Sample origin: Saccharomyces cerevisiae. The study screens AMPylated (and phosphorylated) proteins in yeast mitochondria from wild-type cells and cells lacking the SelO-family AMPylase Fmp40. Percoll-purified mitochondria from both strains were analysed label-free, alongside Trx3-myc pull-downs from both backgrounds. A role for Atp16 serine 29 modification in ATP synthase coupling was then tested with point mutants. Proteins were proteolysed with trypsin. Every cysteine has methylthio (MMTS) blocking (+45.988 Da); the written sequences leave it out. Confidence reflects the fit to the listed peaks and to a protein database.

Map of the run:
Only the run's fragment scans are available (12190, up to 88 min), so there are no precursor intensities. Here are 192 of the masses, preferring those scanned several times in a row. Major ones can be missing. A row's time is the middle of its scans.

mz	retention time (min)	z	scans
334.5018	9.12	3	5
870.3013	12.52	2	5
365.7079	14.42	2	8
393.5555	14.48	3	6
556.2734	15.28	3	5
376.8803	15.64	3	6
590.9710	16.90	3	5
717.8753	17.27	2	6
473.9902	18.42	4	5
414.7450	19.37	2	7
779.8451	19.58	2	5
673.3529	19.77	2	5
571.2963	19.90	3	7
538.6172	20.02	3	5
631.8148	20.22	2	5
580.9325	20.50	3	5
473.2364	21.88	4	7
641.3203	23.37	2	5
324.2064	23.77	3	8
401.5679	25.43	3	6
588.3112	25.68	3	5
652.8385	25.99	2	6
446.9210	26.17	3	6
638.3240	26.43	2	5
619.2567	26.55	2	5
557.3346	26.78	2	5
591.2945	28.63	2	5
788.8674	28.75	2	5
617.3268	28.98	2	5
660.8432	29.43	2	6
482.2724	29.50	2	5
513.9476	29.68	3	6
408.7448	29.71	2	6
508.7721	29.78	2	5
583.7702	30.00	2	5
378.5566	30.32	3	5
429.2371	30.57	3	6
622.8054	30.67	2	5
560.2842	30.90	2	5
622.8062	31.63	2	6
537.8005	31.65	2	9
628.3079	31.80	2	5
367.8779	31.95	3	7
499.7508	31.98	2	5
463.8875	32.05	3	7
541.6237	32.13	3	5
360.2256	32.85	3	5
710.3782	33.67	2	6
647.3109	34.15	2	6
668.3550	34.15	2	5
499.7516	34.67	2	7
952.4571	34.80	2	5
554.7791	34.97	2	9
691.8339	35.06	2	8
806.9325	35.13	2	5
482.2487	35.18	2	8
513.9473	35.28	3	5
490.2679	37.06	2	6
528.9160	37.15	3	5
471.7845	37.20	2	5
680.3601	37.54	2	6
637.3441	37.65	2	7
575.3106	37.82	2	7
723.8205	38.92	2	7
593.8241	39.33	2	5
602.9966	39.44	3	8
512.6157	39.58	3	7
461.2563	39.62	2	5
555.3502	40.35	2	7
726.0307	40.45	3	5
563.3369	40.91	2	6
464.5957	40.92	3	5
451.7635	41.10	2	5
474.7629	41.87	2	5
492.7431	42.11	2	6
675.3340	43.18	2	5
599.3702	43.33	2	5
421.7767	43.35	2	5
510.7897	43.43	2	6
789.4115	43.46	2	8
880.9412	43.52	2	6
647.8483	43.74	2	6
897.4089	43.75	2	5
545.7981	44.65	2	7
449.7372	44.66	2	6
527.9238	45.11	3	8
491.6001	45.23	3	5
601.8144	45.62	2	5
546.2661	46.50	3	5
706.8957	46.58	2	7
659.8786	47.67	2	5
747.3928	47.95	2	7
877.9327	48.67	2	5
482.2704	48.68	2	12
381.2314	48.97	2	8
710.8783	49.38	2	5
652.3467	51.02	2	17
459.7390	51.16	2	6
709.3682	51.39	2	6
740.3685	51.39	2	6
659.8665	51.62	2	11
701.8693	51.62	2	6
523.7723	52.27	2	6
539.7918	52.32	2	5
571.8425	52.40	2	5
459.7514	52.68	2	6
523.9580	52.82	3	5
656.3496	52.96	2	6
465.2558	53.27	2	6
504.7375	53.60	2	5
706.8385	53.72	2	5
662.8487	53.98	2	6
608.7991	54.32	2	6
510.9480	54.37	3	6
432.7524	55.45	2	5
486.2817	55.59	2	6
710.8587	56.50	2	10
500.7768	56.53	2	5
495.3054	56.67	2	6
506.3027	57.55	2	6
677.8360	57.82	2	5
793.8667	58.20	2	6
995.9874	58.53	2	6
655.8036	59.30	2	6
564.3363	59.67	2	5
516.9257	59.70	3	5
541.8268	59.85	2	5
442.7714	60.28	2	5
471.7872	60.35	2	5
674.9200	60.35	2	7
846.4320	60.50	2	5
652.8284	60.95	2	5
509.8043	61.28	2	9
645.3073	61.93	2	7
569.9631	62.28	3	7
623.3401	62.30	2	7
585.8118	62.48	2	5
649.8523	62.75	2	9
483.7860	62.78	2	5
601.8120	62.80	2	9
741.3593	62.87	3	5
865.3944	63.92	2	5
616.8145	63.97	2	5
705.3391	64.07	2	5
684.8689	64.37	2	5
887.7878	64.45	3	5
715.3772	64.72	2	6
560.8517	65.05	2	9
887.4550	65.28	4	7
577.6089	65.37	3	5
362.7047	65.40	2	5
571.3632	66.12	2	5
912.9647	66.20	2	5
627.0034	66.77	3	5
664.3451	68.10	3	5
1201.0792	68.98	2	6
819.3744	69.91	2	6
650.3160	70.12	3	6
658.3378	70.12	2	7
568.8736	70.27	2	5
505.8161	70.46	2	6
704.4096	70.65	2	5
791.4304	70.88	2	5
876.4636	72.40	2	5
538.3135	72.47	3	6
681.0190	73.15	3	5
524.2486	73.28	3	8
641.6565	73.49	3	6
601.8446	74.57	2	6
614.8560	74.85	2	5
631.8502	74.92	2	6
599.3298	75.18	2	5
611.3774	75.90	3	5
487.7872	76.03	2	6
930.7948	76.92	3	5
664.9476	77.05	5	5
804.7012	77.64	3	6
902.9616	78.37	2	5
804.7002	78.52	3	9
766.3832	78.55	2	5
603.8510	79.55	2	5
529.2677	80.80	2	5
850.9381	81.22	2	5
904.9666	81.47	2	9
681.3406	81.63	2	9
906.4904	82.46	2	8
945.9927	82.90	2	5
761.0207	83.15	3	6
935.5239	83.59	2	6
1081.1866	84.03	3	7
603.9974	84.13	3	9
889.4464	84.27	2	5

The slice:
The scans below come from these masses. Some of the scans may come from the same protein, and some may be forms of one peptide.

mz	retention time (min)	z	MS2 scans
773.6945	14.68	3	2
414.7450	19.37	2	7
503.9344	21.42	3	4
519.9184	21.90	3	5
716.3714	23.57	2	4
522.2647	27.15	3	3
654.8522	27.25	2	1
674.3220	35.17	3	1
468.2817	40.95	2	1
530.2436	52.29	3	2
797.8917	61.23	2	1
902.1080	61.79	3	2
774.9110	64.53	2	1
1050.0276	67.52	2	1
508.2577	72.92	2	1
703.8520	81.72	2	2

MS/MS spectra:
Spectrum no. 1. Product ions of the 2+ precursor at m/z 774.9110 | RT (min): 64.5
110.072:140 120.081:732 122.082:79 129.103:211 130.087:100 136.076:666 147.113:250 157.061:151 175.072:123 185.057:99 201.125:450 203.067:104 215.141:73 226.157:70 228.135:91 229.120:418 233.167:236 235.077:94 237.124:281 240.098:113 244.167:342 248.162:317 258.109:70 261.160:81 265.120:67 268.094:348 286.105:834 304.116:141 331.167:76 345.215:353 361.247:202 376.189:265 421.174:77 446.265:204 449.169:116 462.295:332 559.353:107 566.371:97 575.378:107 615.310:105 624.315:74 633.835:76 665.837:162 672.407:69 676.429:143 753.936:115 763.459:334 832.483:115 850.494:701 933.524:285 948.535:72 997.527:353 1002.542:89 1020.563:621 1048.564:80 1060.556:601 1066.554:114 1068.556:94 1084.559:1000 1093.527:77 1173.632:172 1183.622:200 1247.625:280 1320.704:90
Fragment matches:
120.081: F immonium
129.103: y1-18
130.087: y1-17
147.113: y1
201.125: a2
229.120: b2
248.162: y2
345.215: y3
376.189: b3
446.265: y4
559.353: y5
615.310: b6-18
1060.556: y10
1173.632: y11
1320.704: y12
ID: DIFIGSDEILTPTK
Match confidence: 0.99
Could also be: none in contention
From: Protein transport protein SEC1 (SEC1, P30619)

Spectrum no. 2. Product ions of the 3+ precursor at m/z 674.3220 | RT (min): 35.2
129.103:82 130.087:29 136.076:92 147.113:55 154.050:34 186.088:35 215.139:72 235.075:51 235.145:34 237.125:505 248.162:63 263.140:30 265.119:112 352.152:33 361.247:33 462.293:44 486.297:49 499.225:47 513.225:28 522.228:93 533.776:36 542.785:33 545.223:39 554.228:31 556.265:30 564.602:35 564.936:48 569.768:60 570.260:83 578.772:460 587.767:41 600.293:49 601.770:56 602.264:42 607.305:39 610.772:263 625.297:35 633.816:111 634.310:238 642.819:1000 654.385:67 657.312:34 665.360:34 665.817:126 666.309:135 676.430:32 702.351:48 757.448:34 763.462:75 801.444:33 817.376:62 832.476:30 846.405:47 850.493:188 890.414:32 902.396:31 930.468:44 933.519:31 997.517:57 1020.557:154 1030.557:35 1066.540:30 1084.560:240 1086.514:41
Fragment matches:
136.076: Y immonium
215.139: a2
556.265: b5
564.602: y14^3+
564.936: y14^3+ iso1
578.772: y10-17^2+
702.351: y6
817.376: y7
846.405: y14^2+
930.468: y8
ID: ELSPEEYDKIDGNEINR
Match confidence: 0.90
Could also be: none in contention
From: Intermembrane lipid transfer protein VPS13 (VPS13, Q07878)

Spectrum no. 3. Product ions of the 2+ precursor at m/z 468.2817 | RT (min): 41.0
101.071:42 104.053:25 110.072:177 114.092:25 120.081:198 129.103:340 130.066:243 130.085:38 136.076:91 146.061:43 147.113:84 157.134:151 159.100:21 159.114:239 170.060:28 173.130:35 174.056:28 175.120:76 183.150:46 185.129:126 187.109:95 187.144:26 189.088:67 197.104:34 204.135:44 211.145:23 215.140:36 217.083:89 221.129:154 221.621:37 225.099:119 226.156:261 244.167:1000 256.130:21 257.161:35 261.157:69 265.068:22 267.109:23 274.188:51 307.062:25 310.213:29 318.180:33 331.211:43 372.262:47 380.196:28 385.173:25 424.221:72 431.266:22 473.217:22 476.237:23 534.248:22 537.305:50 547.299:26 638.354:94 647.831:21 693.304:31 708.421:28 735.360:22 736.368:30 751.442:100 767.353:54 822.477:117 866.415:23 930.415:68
Fragment matches:
129.103: y1-18
130.085: y1-17
136.076: Y immonium
147.113: y1
157.134: a2
185.129: b2
261.157: y2
424.221: y3
537.305: y4
638.354: y5
751.442: y6
822.477: y7
ID: IALTLYNK
Match confidence: 0.99
Could also be: none in contention
From: Intermembrane lipid transfer protein VPS13 (VPS13, Q07878)

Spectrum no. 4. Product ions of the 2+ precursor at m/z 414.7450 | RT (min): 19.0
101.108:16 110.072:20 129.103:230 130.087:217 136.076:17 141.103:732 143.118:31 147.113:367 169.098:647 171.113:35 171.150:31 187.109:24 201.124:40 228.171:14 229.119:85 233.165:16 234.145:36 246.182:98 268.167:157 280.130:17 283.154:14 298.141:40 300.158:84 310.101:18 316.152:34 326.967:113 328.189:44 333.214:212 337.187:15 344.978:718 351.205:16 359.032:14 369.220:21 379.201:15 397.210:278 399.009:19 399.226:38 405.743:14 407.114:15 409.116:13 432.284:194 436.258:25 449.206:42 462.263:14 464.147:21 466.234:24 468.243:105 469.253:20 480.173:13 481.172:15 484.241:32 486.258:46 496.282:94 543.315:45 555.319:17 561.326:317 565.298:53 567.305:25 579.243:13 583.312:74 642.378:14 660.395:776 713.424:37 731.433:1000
Fragment matches:
101.108: K immonium
129.103: y1-18
130.087: y1-17
141.103: a2
143.118: internal-AV-28
147.113: y1
169.098: b2
171.113: internal-AV
187.109: internal-VS
201.124: internal-VE-28
228.171: y2-18
229.119: internal-VE
246.182: y2
268.167: b3
298.141: internal-EVS-18
300.158: internal-AVE
316.152: internal-EVS
328.189: internal-VEV
333.214: y3
379.201: b4-18
397.210: b4
399.226: internal-AVEV
405.743: precursor-18^2+
432.284: y4
496.282: b5
543.315: y5-18
555.319: a6
561.326: y5
565.298: b6-18
583.312: b6
660.395: y6
713.424: y7-18
731.433: y7
ID: PAVEVSVK
Match confidence: 0.90
Could also be: none in contention
From: Endoplasmic reticulum chaperone BiP (KAR2, P16474)

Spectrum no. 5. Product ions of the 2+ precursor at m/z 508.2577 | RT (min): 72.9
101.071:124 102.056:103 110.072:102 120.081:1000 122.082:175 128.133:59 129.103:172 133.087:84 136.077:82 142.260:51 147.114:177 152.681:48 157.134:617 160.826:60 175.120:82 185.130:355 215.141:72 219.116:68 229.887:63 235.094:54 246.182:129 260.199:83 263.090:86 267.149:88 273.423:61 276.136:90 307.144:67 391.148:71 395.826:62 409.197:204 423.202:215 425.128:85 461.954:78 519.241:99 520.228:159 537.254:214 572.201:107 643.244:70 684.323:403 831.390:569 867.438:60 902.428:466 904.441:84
Fragment matches:
101.071: Q immonium
120.081: F immonium
129.103: y1-18
147.114: y1
157.134: a2
185.130: b2
219.116: internal-AF
235.094: internal-CI-28
260.199: y2
263.090: internal-CI
276.136: internal-FQ
391.148: internal-QCI
409.197: y3
423.202: internal-FFQ
519.241: y4-18
520.228: y4-17
537.254: y4
572.201: internal-FFQC
684.323: y5
831.390: y6
902.428: y7
ID: IAFFQCIK
Match confidence: 0.99
Could also be: none in contention
From: Intermembrane lipid transfer protein VPS13 (VPS13, Q07878)

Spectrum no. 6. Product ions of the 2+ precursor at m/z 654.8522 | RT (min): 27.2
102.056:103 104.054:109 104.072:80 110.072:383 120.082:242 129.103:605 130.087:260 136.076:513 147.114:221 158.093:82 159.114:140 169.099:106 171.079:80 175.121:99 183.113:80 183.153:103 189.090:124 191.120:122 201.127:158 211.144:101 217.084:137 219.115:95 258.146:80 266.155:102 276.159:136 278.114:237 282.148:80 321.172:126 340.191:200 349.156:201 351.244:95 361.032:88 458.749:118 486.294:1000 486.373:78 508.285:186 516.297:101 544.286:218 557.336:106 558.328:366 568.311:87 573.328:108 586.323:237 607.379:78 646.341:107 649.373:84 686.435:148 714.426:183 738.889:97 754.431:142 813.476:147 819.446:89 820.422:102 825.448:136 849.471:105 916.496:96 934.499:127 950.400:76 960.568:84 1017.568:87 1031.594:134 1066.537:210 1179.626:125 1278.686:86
Fragment matches:
120.082: F immonium
129.103: y1-18
130.087: y1-17
136.076: Y immonium
147.114: y1
278.114: b2
349.156: b3
458.749: b8-18^2+
516.297: y9^2+
568.311: y5-18
573.328: y10^2+
586.323: y5
646.341: precursor-17^2+
714.426: y6
813.476: y7
820.422: b7
934.499: b8
960.568: y8
1031.594: y9
ID: YNAFVKPNLDK
Match confidence: 0.99
Could also be: none in contention
From: Outer spore wall assembly protein SHE10 (SHE10, P53075)

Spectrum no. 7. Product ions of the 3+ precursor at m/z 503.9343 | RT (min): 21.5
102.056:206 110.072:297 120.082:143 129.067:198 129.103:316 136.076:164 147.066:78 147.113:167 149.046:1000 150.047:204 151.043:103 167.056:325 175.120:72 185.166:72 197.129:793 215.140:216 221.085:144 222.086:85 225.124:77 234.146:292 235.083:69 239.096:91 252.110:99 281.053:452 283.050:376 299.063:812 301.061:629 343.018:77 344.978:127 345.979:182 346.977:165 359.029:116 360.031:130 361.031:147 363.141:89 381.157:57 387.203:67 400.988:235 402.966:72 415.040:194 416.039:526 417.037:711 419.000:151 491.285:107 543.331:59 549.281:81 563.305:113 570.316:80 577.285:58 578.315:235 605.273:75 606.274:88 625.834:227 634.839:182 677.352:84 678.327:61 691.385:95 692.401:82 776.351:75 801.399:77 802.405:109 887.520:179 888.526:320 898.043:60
Fragment matches:
102.056: a1
110.072: H immonium
129.103: y1-18
147.113: y1
215.140: a2
225.124: b2-18
234.146: y2
491.285: y5
578.315: y6
605.273: b5-18
801.399: b7-18
887.520: y9
ID: EIENHPVISGSISK
Match confidence: 0.90
Could also be: none in contention
From: Intermembrane lipid transfer protein VPS13 (VPS13, Q07878)

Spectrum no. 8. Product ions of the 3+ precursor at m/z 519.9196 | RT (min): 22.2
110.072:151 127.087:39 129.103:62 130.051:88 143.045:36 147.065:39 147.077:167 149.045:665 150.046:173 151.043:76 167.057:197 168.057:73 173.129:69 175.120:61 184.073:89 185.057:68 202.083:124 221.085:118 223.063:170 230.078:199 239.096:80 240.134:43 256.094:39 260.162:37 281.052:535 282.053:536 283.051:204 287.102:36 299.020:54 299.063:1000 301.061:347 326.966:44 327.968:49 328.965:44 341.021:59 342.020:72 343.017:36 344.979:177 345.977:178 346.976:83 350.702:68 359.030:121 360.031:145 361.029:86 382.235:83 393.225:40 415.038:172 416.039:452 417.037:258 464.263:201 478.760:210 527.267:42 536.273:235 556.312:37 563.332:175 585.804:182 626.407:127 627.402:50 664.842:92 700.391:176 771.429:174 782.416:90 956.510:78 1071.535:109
Fragment matches:
110.072: H immonium
175.120: y1
202.083: a2
230.078: b2
287.102: b3
350.702: y6^2+
393.225: y3
464.263: y4
478.760: y9^2+
527.267: y10-18^2+
536.273: y10^2+
563.332: y5
585.804: y11^2+
664.842: y13^2+
700.391: y6
771.429: y7
956.510: y9
1071.535: y10
ID: NDGTVDGQAHVAAFR
Match confidence: 0.99
Could also be: none in contention
From: Intermembrane lipid transfer protein VPS13 (VPS13, Q07878)

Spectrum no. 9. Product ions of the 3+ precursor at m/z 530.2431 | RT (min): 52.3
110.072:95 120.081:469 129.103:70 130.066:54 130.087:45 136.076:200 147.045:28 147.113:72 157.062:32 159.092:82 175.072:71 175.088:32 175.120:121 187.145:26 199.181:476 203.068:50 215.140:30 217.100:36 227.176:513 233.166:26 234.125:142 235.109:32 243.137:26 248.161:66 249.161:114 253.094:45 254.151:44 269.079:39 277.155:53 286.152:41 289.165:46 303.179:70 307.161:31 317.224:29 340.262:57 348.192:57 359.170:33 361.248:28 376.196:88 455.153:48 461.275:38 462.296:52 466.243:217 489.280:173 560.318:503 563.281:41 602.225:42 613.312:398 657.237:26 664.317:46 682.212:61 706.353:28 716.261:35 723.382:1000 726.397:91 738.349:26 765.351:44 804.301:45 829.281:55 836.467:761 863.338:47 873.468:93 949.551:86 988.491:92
Fragment matches:
110.072: H immonium
120.081: F immonium
136.076: Y immonium
175.120: y1
234.125: a2
286.152: y2-17
303.179: y2
307.161: y4^2+
455.153: internal-SDHD
466.243: y3
563.281: y8^2+
613.312: y4
664.317: y10^2+
716.261: b6
726.397: y5
863.338: b7
873.468: y6
988.491: y7
ID: NFSDHDFIFYQR
Match confidence: 0.99
Could also be: none in contention
From: Intermembrane lipid transfer protein VPS13 (VPS13, Q07878)

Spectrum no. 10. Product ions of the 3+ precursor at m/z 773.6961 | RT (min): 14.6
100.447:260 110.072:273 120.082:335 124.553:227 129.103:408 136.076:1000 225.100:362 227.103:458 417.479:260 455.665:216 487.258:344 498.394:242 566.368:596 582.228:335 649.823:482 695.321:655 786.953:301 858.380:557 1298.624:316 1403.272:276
Fragment matches:
110.072: H immonium
129.103: y1-18
136.076: Y immonium
225.100: b2
227.103: internal-PE
487.258: y4
582.228: b5
649.823: y11^2+
695.321: b6
858.380: b7
1298.624: y11
ID: SHENNLYYPENTNQKPENK
Match confidence: 0.90
Could also be: none in contention
From: Intermembrane lipid transfer protein VPS13 (VPS13, Q07878)

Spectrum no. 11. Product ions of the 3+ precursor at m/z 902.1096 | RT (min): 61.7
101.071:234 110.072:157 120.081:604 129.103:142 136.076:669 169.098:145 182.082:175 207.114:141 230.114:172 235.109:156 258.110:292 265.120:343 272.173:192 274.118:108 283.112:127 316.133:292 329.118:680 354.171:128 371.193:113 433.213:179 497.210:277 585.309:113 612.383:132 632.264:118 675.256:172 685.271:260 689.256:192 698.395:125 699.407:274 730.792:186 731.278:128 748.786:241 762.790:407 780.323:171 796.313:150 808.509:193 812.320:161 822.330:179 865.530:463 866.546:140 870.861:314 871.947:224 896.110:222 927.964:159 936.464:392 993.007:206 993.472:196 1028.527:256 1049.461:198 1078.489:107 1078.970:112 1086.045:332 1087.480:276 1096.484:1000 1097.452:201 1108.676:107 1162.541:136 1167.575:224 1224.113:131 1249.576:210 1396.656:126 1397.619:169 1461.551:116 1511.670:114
Fragment matches:
101.071: a1
120.081: F immonium
136.076: Y immonium
230.114: a2
258.110: b2
272.173: y2
354.171: b3-17
371.193: b3
612.383: y5
632.264: b5-17
808.509: y7
865.530: y8
871.947: y15^2+
896.110: precursor-18^3+
936.464: y16^2+
993.007: y17^2+
1028.527: y18^2+
1086.045: y19^2+
1167.575: y20^2+
1224.113: y21^2+
ID: QELYDAIEFDENEDKGPVLQVPR
Match confidence: 0.99
Could also be: none in contention
From: Intermembrane lipid transfer protein VPS13 (VPS13, Q07878)

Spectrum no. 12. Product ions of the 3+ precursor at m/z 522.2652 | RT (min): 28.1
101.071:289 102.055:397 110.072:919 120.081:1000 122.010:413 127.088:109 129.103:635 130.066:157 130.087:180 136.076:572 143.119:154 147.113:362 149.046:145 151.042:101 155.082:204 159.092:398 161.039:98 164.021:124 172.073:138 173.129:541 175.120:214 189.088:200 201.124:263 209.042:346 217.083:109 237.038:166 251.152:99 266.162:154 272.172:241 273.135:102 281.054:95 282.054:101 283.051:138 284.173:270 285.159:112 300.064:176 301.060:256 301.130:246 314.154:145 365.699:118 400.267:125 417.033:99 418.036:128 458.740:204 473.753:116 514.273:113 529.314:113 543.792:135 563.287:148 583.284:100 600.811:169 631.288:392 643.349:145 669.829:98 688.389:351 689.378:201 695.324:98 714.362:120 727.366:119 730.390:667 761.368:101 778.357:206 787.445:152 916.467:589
Fragment matches:
101.071: Q immonium
110.072: H immonium
120.081: F immonium
129.103: y1-18
130.087: y1-17
136.076: Y immonium
147.113: y1
266.162: y2-18
273.135: a2
284.173: y2
301.130: b2
631.288: b5
688.389: y5
714.362: y11^2+
778.357: b6
787.445: y6
ID: HYTTQFVYQIHK
Match confidence: 0.90
Could also be: none in contention
From: Intermembrane lipid transfer protein VPS13 (VPS13, Q07878)

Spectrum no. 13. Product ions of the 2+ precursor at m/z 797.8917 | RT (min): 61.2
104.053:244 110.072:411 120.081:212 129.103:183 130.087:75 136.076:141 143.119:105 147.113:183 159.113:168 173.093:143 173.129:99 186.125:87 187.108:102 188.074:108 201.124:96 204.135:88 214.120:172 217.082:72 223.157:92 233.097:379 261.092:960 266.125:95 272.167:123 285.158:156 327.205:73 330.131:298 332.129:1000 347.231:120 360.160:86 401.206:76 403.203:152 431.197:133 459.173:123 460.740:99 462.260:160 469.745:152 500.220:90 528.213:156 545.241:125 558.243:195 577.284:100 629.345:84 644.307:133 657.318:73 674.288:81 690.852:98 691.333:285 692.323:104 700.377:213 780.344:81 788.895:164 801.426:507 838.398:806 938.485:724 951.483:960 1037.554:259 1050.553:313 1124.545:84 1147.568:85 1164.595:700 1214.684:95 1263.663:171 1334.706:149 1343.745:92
Fragment matches:
104.053: M immonium
120.081: F immonium
129.103: y1-18
130.087: y1-17
147.113: y1
173.129: internal-SI-28
186.125: internal-VN-28
201.124: internal-SI
214.120: internal-VN
233.097: a2
261.092: b2
285.158: internal-AVN
327.205: internal-NVI
332.129: b3
347.231: y3
403.203: a4
431.197: b4
462.260: y4
528.213: b5-17
545.241: b5
577.284: y5
644.307: b6
691.333: y6
788.895: precursor-18^2+
838.398: y7
951.483: y8
1050.553: y9
1147.568: y10-17
1164.595: y10
1263.663: y11
1334.706: y12
ID: MEAVNVIFNDDSIK
Match confidence: 0.99
Could also be: none in contention
From: Intermembrane lipid transfer protein VPS13 (VPS13, Q07878)

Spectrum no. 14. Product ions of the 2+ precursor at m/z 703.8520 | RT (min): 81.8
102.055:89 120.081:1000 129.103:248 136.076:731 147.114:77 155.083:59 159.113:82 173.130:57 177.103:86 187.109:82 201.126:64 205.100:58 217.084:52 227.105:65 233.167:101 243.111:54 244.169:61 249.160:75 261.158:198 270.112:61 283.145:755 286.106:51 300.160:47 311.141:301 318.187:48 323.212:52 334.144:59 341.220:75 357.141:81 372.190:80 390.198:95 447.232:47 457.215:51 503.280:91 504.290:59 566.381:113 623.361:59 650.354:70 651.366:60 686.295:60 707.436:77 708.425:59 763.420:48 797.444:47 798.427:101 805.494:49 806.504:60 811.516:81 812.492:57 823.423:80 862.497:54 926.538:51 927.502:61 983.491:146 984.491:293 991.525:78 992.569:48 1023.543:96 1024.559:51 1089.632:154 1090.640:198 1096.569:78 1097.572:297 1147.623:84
Fragment matches:
102.055: E immonium
120.081: F immonium
129.103: y1-18
136.076: Y immonium
147.114: y1
261.158: y2
283.145: a2
311.141: b2
334.144: internal-GEF
372.190: y3-18
390.198: y3
503.280: y4
650.354: y5
983.491: y8
1096.569: y9
ID: FYLGEFFIENK
Match confidence: 0.99
Could also be: none in contention
From: Intermembrane lipid transfer protein VPS13 (VPS13, Q07878)

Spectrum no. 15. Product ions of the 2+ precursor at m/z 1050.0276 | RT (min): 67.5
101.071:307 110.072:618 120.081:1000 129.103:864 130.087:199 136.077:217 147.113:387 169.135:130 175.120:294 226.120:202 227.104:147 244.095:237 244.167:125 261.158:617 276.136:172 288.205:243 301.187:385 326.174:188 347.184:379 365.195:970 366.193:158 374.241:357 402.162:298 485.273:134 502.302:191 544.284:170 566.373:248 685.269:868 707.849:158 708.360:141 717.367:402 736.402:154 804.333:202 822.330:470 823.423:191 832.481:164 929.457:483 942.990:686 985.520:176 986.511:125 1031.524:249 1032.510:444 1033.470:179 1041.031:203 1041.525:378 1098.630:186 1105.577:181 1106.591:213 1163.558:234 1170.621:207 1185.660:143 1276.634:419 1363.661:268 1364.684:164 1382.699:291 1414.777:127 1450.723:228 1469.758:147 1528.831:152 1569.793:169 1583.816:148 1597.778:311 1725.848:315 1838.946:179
Fragment matches:
101.071: Q immonium
120.081: F immonium
129.103: y1-18
130.087: y1-17
147.113: y1
261.158: y2
276.136: internal-FQ
374.241: y3
485.273: y4-17
502.302: y4
717.367: b6
736.402: y6
823.423: y7
929.457: b8
942.990: y16^2+
1041.031: precursor-18^2+
1041.525: precursor-17^2+
1163.558: b10
1170.621: y10
1276.634: b11
1363.661: b12
1364.684: y12-18
1382.699: y12
1450.723: b13
1597.778: b14
1725.848: b15
ID: VDFAQRPDSFLSSFQLNK
Match confidence: 0.99
Could also be: none in contention
From: Intermembrane lipid transfer protein VPS13 (VPS13, Q07878)

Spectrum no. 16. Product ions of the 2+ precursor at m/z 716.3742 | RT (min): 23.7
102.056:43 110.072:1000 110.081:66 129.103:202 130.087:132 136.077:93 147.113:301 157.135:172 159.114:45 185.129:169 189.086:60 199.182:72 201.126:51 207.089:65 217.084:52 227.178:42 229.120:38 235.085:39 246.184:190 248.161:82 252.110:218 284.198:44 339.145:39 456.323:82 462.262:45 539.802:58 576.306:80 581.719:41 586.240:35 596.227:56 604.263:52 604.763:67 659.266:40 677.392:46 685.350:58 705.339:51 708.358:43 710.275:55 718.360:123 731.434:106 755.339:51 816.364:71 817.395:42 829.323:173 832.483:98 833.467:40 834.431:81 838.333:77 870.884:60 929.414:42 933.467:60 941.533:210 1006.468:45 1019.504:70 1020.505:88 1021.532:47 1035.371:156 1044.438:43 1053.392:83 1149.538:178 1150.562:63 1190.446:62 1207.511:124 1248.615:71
Fragment matches:
102.056: E immonium
129.103: y1-18
130.087: y1-17
147.113: y1
157.135: a2
185.129: b2
248.161: y2
284.198: b3
462.262: y4
576.306: y6
705.339: y7
1019.504: y10
1020.505: y10 iso1
ID: AIVESVQEGGDVTK
Match confidence: 0.90
Could also be: none in contention
From: Intermembrane lipid transfer protein VPS13 (VPS13, Q07878)

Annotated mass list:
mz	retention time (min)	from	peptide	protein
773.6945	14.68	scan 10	SHENNLYYPENTNQKPENK	VPS13
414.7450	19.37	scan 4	PAVEVSVK	KAR2
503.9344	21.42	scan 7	EIENHPVISGSISK	VPS13
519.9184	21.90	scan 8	NDGTVDGQAHVAAFR	VPS13
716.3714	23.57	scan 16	AIVESVQEGGDVTK	VPS13
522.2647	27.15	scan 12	HYTTQFVYQIHK	VPS13
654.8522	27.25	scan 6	YNAFVKPNLDK	SHE10
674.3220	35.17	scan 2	ELSPEEYDKIDGNEINR	VPS13
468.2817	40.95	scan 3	IALTLYNK	VPS13
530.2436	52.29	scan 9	NFSDHDFIFYQR	VPS13
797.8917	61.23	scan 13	MEAVNVIFNDDSIK	VPS13
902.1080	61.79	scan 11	QELYDAIEFDENEDKGPVLQVPR	VPS13
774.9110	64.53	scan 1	DIFIGSDEILTPTK	SEC1
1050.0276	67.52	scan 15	VDFAQRPDSFLSSFQLNK	VPS13
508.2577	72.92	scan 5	IAFFQCIK	VPS13
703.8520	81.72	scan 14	FYLGEFFIENK	VPS13

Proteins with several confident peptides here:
- Scans 2, 3, 5, 7, 8, 9, 10, 11, 12, 13, 14, 15 and 16: 13 peptides of Intermembrane lipid transfer protein VPS13 (VPS13, Q07878). These scans cover residues 486-508, 545-562, 737-753, 908-915, 1070-1083, 1242-1252, 1408-1415, 1443-1457, 1530-1562, 2428-2439, 2658-2671 and 2822-2833 of its 3144 residues.